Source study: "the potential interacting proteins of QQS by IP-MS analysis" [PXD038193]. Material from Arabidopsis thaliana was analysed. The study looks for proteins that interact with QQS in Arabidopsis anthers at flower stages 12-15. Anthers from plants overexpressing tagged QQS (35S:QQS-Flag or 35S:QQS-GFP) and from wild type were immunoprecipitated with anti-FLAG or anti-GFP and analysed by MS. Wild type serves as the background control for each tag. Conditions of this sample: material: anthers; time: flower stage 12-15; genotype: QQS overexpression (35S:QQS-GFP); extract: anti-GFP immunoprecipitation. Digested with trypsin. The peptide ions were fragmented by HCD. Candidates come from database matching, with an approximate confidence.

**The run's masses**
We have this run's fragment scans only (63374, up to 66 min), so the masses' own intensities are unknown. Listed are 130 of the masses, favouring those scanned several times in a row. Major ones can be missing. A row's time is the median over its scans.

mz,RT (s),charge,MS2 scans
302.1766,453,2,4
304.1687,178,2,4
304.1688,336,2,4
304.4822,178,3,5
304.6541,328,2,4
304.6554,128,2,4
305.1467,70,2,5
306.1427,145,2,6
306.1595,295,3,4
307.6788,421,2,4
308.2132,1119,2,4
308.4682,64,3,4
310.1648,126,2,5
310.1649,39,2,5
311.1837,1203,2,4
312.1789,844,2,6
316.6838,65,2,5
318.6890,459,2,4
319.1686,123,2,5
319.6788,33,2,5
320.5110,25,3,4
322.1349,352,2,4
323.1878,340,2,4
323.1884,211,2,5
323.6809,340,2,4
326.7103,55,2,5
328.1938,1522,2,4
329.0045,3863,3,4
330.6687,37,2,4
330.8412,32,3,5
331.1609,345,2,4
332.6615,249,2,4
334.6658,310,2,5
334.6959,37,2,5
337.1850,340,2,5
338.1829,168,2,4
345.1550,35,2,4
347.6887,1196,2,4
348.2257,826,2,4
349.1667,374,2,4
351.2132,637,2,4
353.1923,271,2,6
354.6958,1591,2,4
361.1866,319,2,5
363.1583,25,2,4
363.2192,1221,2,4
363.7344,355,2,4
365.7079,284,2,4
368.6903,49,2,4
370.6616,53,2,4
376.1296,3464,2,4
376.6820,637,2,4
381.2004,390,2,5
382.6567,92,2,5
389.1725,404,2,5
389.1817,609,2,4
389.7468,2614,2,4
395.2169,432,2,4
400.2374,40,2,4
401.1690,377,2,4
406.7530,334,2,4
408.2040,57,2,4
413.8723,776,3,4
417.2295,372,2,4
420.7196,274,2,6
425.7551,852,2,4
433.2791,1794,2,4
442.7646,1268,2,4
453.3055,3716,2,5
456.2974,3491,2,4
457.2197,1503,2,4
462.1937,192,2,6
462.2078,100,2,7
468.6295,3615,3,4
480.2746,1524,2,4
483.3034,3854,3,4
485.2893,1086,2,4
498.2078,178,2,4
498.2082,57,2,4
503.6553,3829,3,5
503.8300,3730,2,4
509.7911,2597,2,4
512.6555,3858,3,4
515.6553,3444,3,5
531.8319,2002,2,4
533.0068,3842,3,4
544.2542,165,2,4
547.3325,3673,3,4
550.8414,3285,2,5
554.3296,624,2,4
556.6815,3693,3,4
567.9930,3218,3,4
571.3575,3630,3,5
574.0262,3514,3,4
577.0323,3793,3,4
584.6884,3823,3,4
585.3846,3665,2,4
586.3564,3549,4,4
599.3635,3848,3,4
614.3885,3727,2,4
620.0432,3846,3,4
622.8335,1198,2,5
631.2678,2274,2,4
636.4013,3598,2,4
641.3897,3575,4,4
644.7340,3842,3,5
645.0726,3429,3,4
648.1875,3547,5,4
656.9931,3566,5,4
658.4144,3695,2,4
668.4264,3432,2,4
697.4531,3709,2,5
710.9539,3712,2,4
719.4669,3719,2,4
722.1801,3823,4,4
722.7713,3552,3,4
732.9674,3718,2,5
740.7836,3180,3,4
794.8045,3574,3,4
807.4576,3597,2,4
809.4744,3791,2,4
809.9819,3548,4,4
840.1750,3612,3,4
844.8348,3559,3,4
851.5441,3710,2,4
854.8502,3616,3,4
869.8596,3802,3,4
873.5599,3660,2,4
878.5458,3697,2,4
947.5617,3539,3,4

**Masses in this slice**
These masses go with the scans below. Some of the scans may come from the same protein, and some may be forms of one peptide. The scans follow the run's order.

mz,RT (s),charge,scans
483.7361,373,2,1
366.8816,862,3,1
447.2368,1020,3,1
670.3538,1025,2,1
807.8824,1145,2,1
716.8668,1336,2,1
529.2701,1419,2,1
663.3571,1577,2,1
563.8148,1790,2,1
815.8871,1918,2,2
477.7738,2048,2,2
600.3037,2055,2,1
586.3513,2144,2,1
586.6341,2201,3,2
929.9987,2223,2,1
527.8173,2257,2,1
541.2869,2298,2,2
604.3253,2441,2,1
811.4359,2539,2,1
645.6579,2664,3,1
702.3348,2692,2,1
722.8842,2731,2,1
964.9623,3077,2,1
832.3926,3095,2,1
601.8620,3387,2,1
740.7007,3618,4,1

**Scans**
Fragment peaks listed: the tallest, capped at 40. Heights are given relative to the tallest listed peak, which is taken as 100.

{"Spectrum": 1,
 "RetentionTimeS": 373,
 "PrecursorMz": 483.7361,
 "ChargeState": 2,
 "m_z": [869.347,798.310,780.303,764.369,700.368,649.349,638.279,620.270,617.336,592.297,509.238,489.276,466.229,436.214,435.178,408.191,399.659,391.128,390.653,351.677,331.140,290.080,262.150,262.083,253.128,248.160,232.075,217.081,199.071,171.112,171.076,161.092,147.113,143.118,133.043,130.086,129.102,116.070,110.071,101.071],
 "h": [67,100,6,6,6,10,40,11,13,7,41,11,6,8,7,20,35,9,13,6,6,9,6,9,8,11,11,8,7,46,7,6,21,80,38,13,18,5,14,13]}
Plausible peptides:
  TTM[Oxidation]QGAVSR (confidence 0.75)
Fragment ions: 262.150 = y2 +SR, 489.276 = y5 +GAV, 617.336 = y6 +Q, 764.369 = y7 +M[Oxidation], 101.071 = Imm-Q

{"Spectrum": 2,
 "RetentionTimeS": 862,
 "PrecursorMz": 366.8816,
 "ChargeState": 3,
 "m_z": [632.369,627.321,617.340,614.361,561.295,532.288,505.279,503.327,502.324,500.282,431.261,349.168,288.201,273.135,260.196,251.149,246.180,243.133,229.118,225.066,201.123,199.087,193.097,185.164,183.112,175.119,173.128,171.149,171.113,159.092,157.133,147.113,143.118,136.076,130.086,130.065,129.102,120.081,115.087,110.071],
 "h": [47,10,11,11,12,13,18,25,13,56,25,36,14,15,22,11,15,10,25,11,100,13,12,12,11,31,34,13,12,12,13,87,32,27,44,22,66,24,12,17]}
Plausible peptides: unknown

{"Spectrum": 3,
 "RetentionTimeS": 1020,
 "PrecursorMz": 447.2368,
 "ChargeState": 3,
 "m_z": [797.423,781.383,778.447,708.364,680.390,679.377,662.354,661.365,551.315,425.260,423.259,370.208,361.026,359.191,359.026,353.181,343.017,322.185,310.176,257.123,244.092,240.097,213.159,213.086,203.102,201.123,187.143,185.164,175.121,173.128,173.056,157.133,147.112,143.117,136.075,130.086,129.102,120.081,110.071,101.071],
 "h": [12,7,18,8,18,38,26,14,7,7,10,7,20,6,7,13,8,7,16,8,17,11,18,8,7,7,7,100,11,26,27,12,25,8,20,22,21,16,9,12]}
Plausible peptides:
  DGAVSLSANHLQK (confidence 0.90)
Fragment ions: 147.112 = y1 +K, 797.423 = y7, 173.056 = b2 +DG, 244.092 = b3 +A, 129.102 = y1-H2O, 130.086 = y1-NH3, 101.071 = Imm-Q, 110.071 = Imm-H
Probable co-eluting peptide: LVQQLYK, 2+, precursor 446.27. Ions: 213.159 = b2, 310.176 = y2, 423.259 = y3, 551.315 = y4, 679.377 = y5, 778.447 = y6

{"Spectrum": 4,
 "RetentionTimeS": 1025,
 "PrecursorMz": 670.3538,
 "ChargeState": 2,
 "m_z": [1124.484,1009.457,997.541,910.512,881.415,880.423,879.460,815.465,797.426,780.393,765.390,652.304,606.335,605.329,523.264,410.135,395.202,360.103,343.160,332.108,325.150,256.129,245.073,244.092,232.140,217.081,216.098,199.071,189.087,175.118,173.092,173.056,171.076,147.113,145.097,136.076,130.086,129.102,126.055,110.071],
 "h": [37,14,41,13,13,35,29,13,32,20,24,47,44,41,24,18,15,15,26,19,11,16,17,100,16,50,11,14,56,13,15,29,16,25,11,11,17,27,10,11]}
The same neutral mass as scan 3, at another charge and at about the same time. The peaks in common include scan 3's b2, b3, y1 and y7.
Plausible peptides:
  DGAVSLSANHLQK (confidence 0.99)
Fragment ions: 147.113 = y1 +K, 797.426 = y7, 910.512 = y8 +L, 997.541 = y9 +S, 173.056 = b2 +DG, 244.092 = b3 +A, 343.160 = b4 +V, 129.102 = y1-H2O, 130.086 = y1-NH3, 780.393 = y7-NH3, 325.150 = b4-H2O, 216.098 = a3, 110.071 = Imm-H
Probable co-eluting peptide: SEDEDIEQYGR, 2+, precursor 670.78. Ions: 175.118 = y1, 217.081 = b2, 232.140 = y2, 332.108 = b3, 395.202 = y3, 523.264 = y4, 652.304 = y5, 765.390 = y6, 1009.457 = y8, 1124.484 = y9

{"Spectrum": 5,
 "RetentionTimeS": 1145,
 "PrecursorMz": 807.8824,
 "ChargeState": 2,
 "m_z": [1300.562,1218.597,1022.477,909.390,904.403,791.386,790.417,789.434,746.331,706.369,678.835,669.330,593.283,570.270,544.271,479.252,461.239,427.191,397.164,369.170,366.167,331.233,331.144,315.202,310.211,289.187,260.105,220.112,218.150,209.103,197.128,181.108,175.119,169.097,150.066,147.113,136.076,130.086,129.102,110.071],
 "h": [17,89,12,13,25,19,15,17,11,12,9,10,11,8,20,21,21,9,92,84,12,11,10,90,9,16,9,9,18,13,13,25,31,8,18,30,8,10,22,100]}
Plausible peptides:
  GMAHPVLYSDNDPAK (confidence 0.99)
Fragment ions: 147.113 = y1 +K, 218.150 = y2 +A, 315.202 = y3 +P, 544.271 = y5 +ND, 746.331 = y7 +SD, 909.390 = y8 +Y, 1022.477 = y9 +L, 1218.597 = y11 +PV, 260.105 = b3 +GMA, 397.164 = b4 +H, 593.283 = b6 +PV, 706.369 = b7 +L, 1300.562 = b12, 129.102 = y1-H2O, 130.086 = y1-NH3, 669.330 = y12-H2O++, 369.170 = a4, 169.097 = int PA, 181.108 = int AH-CO, 197.128 = int PV, 209.103 = int AH, 310.211 = int PVL, 110.071 = Imm-H, 136.076 = Imm-Y

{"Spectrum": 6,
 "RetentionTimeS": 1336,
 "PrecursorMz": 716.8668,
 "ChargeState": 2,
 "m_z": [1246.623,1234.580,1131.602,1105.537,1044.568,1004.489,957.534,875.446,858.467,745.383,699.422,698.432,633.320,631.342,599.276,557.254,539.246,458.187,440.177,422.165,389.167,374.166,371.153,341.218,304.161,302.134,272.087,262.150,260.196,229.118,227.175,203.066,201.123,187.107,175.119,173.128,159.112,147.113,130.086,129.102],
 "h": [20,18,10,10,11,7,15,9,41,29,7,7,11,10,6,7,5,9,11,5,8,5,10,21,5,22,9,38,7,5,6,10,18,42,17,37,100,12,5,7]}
Plausible peptides:
  SVDSSVINNQELK (confidence 0.99)
Fragment ions: 147.113 = y1 +K, 260.196 = y2 +L, 631.342 = y5 +NQE, 745.383 = y6 +N, 858.467 = y7 +I, 957.534 = y8 +V, 1044.568 = y9 +S, 1131.602 = y10 +S, 1246.623 = y11 +D, 187.107 = b2 +SV, 302.134 = b3 +D, 389.167 = b4 +S, 129.102 = y1-H2O, 130.086 = y1-NH3, 371.153 = b4-H2O, 458.187 = b5-H2O, 557.254 = b6-H2O, 159.112 = a2, 203.066 = int DS

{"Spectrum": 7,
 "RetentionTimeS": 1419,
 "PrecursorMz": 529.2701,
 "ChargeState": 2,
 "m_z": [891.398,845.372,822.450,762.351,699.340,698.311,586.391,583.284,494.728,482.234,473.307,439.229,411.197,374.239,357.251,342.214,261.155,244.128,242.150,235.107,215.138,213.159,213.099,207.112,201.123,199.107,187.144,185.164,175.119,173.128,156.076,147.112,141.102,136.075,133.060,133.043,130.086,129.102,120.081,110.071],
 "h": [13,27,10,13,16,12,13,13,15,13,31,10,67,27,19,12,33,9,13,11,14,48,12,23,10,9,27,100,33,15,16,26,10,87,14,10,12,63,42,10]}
Plausible peptides:
  IVFDTAPTGH (confidence 0.99)
Fragment ions: 156.076 = y1 +H, 213.099 = y2 +G, 411.197 = y4 +PT, 482.234 = y5 +A, 583.284 = y6 +T, 698.311 = y7 +D, 845.372 = y8 +F, 213.159 = b2 +IV, 342.214 = b3-H2O, 185.164 = a2, 110.071 = Imm-H, 120.081 = Imm-F

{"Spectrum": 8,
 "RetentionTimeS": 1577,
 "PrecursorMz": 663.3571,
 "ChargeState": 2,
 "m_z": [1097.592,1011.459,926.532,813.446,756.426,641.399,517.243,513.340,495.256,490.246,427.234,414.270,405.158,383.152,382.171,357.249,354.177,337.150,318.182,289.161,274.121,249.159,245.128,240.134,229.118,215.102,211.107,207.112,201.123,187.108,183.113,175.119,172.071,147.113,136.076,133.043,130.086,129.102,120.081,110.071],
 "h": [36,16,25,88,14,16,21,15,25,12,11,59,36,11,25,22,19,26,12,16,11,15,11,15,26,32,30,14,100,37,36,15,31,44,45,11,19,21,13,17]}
Plausible peptides:
  EVGNLGDQVGPIK (confidence 0.99)
Fragment ions: 147.113 = y1 +K, 357.249 = y3 +PI, 414.270 = y4 +G, 513.340 = y5 +V, 641.399 = y6 +Q, 756.426 = y7 +D, 813.446 = y8 +G, 926.532 = y9 +L, 1097.592 = y11 +GN, 229.118 = b2 +EV, 129.102 = y1-H2O, 130.086 = y1-NH3, 211.107 = b2-H2O, 382.171 = b4-H2O, 383.152 = b4-NH3, 495.256 = b5-H2O, 201.123 = a2, 172.071 = int GN

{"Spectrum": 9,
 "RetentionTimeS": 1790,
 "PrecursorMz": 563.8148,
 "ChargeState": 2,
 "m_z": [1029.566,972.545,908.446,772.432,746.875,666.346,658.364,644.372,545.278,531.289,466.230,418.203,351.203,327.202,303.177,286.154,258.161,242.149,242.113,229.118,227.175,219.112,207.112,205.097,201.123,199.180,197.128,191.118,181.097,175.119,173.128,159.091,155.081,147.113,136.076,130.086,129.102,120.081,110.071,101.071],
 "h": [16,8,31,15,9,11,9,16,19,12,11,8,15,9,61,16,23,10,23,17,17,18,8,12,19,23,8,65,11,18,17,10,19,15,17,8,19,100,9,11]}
Plausible peptides:
  PGSLQLLDQR (confidence 0.99)
Fragment ions: 175.119 = y1 +R, 303.177 = y2 +Q, 418.203 = y3 +D, 531.289 = y4 +L, 644.372 = y5 +L, 772.432 = y6 +Q, 972.545 = y8 +SL, 1029.566 = y9 +G, 155.081 = b2 +PG, 242.113 = b3 +S, 286.154 = y2-NH3, 466.230 = b5-NH3, 101.071 = Imm-Q

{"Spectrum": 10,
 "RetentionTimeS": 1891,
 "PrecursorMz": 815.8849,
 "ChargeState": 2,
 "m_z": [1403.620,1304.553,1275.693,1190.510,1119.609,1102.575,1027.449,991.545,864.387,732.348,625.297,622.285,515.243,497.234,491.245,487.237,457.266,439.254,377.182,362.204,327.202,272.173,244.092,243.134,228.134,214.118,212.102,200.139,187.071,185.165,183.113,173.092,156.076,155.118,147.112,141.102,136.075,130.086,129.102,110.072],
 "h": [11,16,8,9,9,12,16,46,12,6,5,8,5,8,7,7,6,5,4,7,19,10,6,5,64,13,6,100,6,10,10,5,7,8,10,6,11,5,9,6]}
Plausible peptides:
  NIVNYYNQMENTK (confidence 0.90)
Fragment ions: 147.112 = y1 +K, 362.204 = y3 +NT, 491.245 = y4 +E, 622.285 = y5 +M, 864.387 = y7 +NQ, 1027.449 = y8 +Y, 1190.510 = y9 +Y, 1304.553 = y10 +N, 1403.620 = y11 +V, 228.134 = b2 +NI, 327.202 = b3 +V, 129.102 = y1-H2O, 130.086 = y1-NH3, 200.139 = a2, 214.118 = int VN, 244.092 = int EN, 377.182 = int VNY, 136.075 = Imm-Y

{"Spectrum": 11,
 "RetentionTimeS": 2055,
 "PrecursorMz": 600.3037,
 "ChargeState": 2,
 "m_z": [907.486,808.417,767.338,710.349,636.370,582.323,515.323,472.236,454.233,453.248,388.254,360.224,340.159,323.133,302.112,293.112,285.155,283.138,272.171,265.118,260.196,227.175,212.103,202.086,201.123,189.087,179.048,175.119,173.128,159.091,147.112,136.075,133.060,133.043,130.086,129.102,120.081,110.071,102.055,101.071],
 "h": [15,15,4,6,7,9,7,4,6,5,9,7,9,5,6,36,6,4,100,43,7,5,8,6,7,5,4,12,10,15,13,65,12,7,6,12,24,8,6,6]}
Plausible peptides:
  YEVGDYLNVK (confidence 0.99)
Fragment ions: 147.112 = y1 +K, 360.224 = y3 +NV, 636.370 = y5 +YL, 808.417 = y7 +GD, 907.486 = y8 +V, 293.112 = b2 +YE, 129.102 = y1-H2O, 130.086 = y1-NH3, 265.118 = a2, 102.055 = Imm-E, 136.075 = Imm-Y

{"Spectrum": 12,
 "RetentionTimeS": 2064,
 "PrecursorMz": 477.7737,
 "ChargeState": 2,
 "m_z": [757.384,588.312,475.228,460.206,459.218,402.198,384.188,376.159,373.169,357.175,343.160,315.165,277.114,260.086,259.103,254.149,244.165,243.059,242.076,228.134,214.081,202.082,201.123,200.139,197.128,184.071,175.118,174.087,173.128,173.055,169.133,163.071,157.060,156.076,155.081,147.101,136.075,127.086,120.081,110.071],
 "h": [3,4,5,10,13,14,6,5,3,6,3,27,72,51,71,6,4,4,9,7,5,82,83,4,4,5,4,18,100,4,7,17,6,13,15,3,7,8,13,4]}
Plausible peptides:
  GPVLLVGYH (confidence 0.90)
Fragment ions: 156.076 = y1 +H, 376.159 = y3 +GY, 475.228 = y4 +V, 588.312 = y5 +L, 155.081 = b2 +GP, 254.149 = b3 +V, 127.086 = a2, 110.071 = Imm-H, 136.075 = Imm-Y

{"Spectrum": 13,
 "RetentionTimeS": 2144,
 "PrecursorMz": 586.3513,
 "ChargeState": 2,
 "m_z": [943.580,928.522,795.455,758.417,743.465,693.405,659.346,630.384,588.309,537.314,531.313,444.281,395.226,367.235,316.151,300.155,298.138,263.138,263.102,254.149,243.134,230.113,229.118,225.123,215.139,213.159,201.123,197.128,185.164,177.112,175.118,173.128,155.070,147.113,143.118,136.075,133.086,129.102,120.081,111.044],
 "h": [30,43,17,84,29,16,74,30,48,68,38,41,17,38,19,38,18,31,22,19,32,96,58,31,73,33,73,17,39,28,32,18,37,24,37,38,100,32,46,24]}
Plausible peptides:
  VESLLVSPISK (confidence 0.99)
Fragment ions: 147.113 = y1 +K, 444.281 = y4 +PIS, 531.313 = y5 +S, 630.384 = y6 +V, 743.465 = y7 +L, 943.580 = y9 +SL, 229.118 = b2 +VE, 316.151 = b3 +S, 129.102 = y1-H2O, 298.138 = b3-H2O, 201.123 = a2

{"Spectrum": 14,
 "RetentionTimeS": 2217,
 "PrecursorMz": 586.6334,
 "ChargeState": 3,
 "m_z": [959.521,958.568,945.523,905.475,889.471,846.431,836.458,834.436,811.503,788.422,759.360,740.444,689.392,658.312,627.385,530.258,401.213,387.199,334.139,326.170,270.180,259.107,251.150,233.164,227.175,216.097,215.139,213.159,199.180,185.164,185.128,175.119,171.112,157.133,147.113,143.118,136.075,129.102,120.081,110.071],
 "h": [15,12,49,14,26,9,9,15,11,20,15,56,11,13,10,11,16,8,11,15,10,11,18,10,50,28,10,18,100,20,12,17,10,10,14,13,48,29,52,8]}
Plausible peptides:
  LHPVEIFYTQEPER (confidence 0.99)
Fragment ions: 175.119 = y1 +R, 401.213 = y3 +PE, 530.258 = y4 +E, 658.312 = y5 +Q, 759.360 = y6 +T, 251.150 = b2 +LH, 689.392 = b6, 836.458 = b7 +F, 326.170 = int PVE, 110.071 = Imm-H, 120.081 = Imm-F, 136.075 = Imm-Y

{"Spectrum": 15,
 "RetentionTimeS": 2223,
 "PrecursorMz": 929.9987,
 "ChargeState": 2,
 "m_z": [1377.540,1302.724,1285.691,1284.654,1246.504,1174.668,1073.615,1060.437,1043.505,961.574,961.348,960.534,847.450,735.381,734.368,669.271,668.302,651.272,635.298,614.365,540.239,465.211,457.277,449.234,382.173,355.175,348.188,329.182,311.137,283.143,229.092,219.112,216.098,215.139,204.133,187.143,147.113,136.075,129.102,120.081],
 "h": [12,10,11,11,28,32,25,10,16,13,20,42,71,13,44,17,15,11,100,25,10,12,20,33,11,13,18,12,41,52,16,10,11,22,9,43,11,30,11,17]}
Plausible peptides:
  TLNNNQTLILVGETGSGK (confidence 0.99)
Fragment ions: 147.113 = y1 +K, 204.133 = y2 +G, 348.188 = y4 +GS, 449.234 = y5 +T, 635.298 = y7 +GE, 734.368 = y8 +V, 847.450 = y9 +L, 960.534 = y10 +I, 1073.615 = y11 +L, 1174.668 = y12 +T, 1302.724 = y13 +Q, 215.139 = b2 +TL, 329.182 = b3 +N, 129.102 = y1-H2O, 1285.691 = y13-NH3, 540.239 = b5-NH3, 668.302 = b6-NH3, 187.143 = a2, 229.092 = int NN

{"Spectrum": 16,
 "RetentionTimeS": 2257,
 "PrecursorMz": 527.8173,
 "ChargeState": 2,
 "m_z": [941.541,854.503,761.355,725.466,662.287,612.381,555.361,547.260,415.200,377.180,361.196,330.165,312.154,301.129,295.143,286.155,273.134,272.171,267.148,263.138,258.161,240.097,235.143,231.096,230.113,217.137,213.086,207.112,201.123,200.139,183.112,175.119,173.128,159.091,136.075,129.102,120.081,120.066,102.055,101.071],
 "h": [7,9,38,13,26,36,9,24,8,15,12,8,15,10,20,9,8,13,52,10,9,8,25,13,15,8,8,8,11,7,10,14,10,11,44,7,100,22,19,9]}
Plausible peptides:
  LSELGGIIPR (confidence 0.99)
Fragment ions: 175.119 = y1 +R, 272.171 = y2 +P, 555.361 = y5 +GII, 612.381 = y6 +G, 725.466 = y7 +L, 854.503 = y8 +E, 941.541 = y9 +S, 201.123 = b2 +LS, 330.165 = b3 +E, 183.112 = b2-H2O, 312.154 = b3-H2O, 173.128 = a2, 102.055 = Imm-E

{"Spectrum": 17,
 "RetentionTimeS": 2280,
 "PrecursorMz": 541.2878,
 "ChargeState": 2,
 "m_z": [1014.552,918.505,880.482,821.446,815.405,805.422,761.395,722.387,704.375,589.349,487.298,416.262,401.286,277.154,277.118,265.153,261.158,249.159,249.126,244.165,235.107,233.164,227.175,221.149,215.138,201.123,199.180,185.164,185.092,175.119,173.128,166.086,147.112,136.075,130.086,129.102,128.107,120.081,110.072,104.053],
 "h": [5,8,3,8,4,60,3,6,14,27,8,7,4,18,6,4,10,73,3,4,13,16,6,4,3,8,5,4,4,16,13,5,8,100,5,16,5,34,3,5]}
Plausible peptides:
  YLTDGMLLR (confidence 0.99)
Fragment ions: 175.119 = y1 +R, 401.286 = y3 +LL, 589.349 = y5 +GM, 704.375 = y6 +D, 805.422 = y7 +T, 918.505 = y8 +L, 277.154 = b2 +YL, 249.159 = a2, 199.180 = int LL-CO, 215.138 = int LT, 227.175 = int LL, 104.053 = Imm-M, 136.075 = Imm-Y

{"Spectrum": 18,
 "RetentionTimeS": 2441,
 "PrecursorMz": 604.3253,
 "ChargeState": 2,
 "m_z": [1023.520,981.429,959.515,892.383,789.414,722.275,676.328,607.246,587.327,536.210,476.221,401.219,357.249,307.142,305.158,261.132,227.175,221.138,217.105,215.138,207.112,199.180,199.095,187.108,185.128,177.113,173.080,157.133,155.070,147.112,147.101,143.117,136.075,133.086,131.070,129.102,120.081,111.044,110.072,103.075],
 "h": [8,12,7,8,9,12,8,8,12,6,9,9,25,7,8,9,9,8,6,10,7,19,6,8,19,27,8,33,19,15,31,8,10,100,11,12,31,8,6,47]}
Plausible peptides:
  ALSFIM[Oxidation]GDPIK (confidence 0.99)
Fragment ions: 147.112 = y1 +K, 357.249 = y3 +PI, 676.328 = y6 +M[Oxidation]GD, 789.414 = y7 +I, 1023.520 = y9 +SF, 185.128 = b2 +AL, 129.102 = y1-H2O, 959.515 = y9-CH4SO, 401.219 = b4-H2O, 157.133 = a2, 120.081 = Imm-F

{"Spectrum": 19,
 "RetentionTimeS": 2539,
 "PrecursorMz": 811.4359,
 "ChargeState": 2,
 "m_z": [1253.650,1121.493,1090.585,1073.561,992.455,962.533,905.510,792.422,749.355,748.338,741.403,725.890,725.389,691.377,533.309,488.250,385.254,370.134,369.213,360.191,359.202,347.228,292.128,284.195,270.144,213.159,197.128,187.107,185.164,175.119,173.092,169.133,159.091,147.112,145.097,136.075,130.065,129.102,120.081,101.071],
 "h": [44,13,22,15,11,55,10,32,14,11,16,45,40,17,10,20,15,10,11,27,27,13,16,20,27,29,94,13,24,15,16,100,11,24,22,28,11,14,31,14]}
Plausible peptides:
  TAPVYQGITGTWTVK (confidence 0.99)
Fragment ions: 147.112 = y1 +K, 347.228 = y3 +TV, 533.309 = y4 +W, 691.377 = y6 +GT, 792.422 = y7 +T, 905.510 = y8 +I, 962.533 = y9 +G, 1090.585 = y10 +Q, 1253.650 = y11 +Y, 725.389 = y13++ +PV, 173.092 = b2 +TA, 270.144 = b3 +P, 369.213 = b4 +V, 129.102 = y1-H2O, 1073.561 = y10-NH3, 145.097 = a2, 169.133 = int PV-CO, 197.128 = int PV, 292.128 = int YQ, 360.191 = int PVY, 488.250 = int PVYQ, 101.071 = Imm-Q, 136.075 = Imm-Y, 159.091 = Imm-W, 725.890 = y13++ M+1

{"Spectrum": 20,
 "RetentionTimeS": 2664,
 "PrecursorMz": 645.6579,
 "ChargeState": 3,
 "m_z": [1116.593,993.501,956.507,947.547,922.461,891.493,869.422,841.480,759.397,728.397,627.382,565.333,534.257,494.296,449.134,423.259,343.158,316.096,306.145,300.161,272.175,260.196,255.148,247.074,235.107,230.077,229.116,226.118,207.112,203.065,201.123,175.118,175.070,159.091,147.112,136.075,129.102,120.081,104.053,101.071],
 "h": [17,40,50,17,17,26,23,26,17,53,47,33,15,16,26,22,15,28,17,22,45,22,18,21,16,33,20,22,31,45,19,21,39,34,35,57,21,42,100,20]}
Plausible peptides:
  SFNNDLQPQTYPEILR (confidence 0.90)
Fragment ions: 175.118 = y1 +R, 627.382 = y5, 891.493 = y7 +TY, 1116.593 = y9 +PQ, 235.107 = b2 +SF, 207.112 = a2, 343.158 = int NDL, 101.071 = Imm-Q, 120.081 = Imm-F, 136.075 = Imm-Y
Probable co-eluting peptide: DSMDLYAAYIK, 2+, precursor 645.31. Ions: 147.112 = y1, 203.065 = b2, 260.196 = y2, 423.259 = y3, 449.134 = b4, 494.296 = y4, 565.333 = y5, 728.397 = y6, 841.480 = y7, 956.507 = y8

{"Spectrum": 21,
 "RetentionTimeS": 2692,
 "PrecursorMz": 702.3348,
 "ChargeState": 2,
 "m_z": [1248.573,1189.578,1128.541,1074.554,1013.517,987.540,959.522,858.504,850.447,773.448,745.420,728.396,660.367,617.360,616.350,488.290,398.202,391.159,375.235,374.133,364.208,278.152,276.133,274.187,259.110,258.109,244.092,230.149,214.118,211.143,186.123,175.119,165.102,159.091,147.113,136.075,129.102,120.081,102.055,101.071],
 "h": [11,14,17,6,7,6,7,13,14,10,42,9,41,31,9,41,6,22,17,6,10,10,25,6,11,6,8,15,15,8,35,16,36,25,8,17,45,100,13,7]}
Plausible peptides:
  FQDYFSGAPLMK (confidence 0.99)
Fragment ions: 147.113 = y1 +K, 278.152 = y2 +M, 488.290 = y4 +PL, 616.350 = y6 +GA, 850.447 = y8 +FS, 1013.517 = y9 +Y, 1128.541 = y10 +D, 276.133 = b2 +FQ, 391.159 = b3 +D, 129.102 = y1-H2O, 259.110 = b2-NH3, 374.133 = b3-NH3, 101.071 = Imm-Q, 120.081 = Imm-F, 136.075 = Imm-Y
Probable co-eluting peptide: TKPSVNFTDEEIQELTVR, 3+, precursor 702.69. Ions: 175.119 = y1, 230.149 = b2, 274.187 = y2, 375.235 = y3, 617.360 = y5, 745.420 = y6, 858.504 = y7, 987.540 = y8, 1248.573 = b11

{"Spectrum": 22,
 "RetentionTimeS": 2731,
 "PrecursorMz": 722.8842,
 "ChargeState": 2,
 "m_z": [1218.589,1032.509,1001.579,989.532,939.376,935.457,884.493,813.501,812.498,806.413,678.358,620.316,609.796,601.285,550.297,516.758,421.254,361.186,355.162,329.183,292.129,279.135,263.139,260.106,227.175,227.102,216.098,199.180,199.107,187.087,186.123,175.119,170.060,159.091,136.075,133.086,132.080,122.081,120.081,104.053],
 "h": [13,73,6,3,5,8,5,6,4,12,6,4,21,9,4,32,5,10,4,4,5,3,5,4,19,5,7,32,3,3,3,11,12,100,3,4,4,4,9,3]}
Plausible peptides:
  LIWPEQQEFVR (confidence 0.99)
Fragment ions: 175.119 = y1 +R, 421.254 = y3 +FV, 550.297 = y4 +E, 678.358 = y5 +Q, 806.413 = y6 +Q, 935.457 = y7 +E, 1032.509 = y8 +P, 516.758 = y8++, 1218.589 = y9 +W, 609.796 = y9++, 227.175 = b2 +LI, 601.285 = y9-NH3++, 199.180 = a2, 199.107 = int PE-CO, 227.102 = int PE, 355.162 = int PEQ, 120.081 = Imm-F, 159.091 = Imm-W

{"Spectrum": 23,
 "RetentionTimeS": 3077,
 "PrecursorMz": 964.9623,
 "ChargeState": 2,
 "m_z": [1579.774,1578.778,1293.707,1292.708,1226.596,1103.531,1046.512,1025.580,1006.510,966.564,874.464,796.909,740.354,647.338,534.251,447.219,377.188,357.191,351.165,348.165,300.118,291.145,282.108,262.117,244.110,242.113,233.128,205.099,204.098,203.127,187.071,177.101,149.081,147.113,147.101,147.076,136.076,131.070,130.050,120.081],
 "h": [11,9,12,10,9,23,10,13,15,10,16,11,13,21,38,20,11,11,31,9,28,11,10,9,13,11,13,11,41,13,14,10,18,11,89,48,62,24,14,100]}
Plausible peptides:
  SGPYGQIFRPDNFVFGQ (confidence 0.85)
Fragment ions: 147.076 = y1 +Q, 204.098 = y2 +G, 351.165 = y3 +F, 1226.596 = y10, 242.113 = b3 +SGP, 1006.510 = b9, 740.354 = b13++, 1578.778 = b14 +V, 130.050 = y1-NH3, 187.071 = y2-NH3, 177.101 = int FG-CO, 205.099 = int FG, 262.117 = int NF, 120.081 = Imm-F, 136.076 = Imm-Y, 1579.774 = b14 M+1

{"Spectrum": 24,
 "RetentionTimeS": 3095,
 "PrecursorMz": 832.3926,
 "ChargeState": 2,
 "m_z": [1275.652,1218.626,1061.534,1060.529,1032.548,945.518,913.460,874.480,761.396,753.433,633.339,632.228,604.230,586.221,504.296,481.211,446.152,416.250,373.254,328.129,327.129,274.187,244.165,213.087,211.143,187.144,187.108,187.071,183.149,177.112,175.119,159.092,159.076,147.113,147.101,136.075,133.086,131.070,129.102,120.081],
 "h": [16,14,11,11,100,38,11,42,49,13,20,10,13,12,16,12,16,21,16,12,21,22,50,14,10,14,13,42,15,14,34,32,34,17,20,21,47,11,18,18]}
Plausible peptides:
  DASDGWSAIQEMVVR (confidence 0.99)
Fragment ions: 175.119 = y1 +R, 274.187 = y2 +V, 373.254 = y3 +V, 504.296 = y4 +M, 633.339 = y5 +E, 761.396 = y6 +Q, 874.480 = y7 +I, 945.518 = y8 +A, 1032.548 = y9 +S, 1218.626 = y10 +W, 1275.652 = y11 +G, 187.071 = b2 +DA, 446.152 = b5 +SDG, 632.228 = b6 +W, 159.076 = a2, 159.092 = Imm-W

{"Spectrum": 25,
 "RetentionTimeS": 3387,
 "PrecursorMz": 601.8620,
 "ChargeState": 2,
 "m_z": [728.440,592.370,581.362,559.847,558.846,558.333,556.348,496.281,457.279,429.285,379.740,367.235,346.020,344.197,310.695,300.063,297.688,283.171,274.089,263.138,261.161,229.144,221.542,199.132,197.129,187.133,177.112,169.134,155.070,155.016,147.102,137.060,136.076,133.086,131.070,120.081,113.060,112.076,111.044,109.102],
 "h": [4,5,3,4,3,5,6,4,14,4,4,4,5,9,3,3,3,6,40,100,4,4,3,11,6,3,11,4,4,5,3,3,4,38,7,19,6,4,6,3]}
Plausible peptides:
  IGITPVFLVPF (confidence 0.55)
Fragment ions: 263.138 = y2 +PF, 581.362 = b6, 728.440 = b7 +F, 344.197 = y3-H2O, 457.279 = y4-H2O, 367.235 = b4-H2O, 556.348 = int PVFLV, 120.081 = Imm-F

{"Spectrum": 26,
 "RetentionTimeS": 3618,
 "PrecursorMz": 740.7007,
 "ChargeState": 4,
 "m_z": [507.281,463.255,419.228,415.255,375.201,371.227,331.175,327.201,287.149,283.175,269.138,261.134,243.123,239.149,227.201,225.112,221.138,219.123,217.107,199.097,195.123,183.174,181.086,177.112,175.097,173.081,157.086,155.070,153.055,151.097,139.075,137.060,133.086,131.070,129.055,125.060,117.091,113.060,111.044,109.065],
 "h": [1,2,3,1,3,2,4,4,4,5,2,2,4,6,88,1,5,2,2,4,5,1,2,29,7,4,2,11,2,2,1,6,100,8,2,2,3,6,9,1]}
Plausible peptides: no peptide assigned

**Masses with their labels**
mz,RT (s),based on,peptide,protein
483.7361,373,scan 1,TTM[Oxidation]QGAVSR (uncertain),"EMB3003, if the peptide is right"
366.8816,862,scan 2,unknown,-
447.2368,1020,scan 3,DGAVSLSANHLQK,RPN2
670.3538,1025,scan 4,DGAVSLSANHLQK,RPN2
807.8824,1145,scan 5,GMAHPVLYSDNDPAK,PES1
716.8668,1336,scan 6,SVDSSVINNQELK,RPN2
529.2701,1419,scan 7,IVFDTAPTGH,GET3B (or a close relative)
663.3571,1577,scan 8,EVGNLGDQVGPIK,At3g62310
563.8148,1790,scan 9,PGSLQLLDQR,At2g05830
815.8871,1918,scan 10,NIVNYYNQMENTK,Large ribosomal subunit protein uL4m (A0A654EZG3)
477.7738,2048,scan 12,GPVLLVGYH,PES1
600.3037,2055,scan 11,YEVGDYLNVK,TMN11
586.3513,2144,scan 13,VESLLVSPISK,At3g62310 (or a close relative)
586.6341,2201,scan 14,LHPVEIFYTQEPER,At3g62310 (or a close relative)
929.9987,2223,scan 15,TLNNNQTLILVGETGSGK,At3g62310
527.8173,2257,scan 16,LSELGGIIPR,PES1
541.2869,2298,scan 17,YLTDGMLLR,At3g62310 (or a close relative)
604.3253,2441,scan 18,ALSFIM[Oxidation]GDPIK,PES1
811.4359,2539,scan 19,TAPVYQGITGTWTVK,Uncharacterized protein (A0A654F7D2)
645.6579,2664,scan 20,SFNNDLQPQTYPEILR,At3g62310 (or a close relative)
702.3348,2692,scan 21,FQDYFSGAPLMK,At3g62310
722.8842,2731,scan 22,LIWPEQQEFVR,PES1
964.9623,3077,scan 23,SGPYGQIFRPDNFVFGQ,TUBB8 (or a close relative)
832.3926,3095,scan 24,DASDGWSAIQEMVVR,At2g05830
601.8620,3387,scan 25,IGITPVFLVPF (uncertain),"Uncharacterized protein (A0A654F7D2), if the peptide is right"
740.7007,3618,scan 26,unknown,-

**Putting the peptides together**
- Scans 3, 4 and 6: 2 peptides of Dolichyl-diphosphooligosaccharide--protein glycosyltransferase subunit 2 (RPN2, Q93Z16). These scans cover residues 356-368 and 451-463 of its 691 residues.
- Scans 5, 12, 16, 18 and 22: 5 peptides of Phytyl ester synthase 1, chloroplastic (PES1, Q9ZVN2). These scans cover residues 251-261, 292-301, 445-453, 477-491 and 542-552 of its 704 residues.
- Scans 8, 13, 14, 15, 17, 20 and 21: 7 peptides of Probable pre-mRNA-splicing factor ATP-dependent RNA helicase DEAH2 (At3g62310, Q9LZQ9). These scans cover residues 73-90, 162-170, 227-238, 243-256, 298-310, 380-390 and 416-431 of its 726 residues. 4 of the peptides could also come from a close relative.
- Scans 9 and 24: 2 peptides of Methylthioribose-1-phosphate isomerase (At2g05830, Q9ZUG4). These scans cover residues 16-25 and 38-52 of its 374 residues.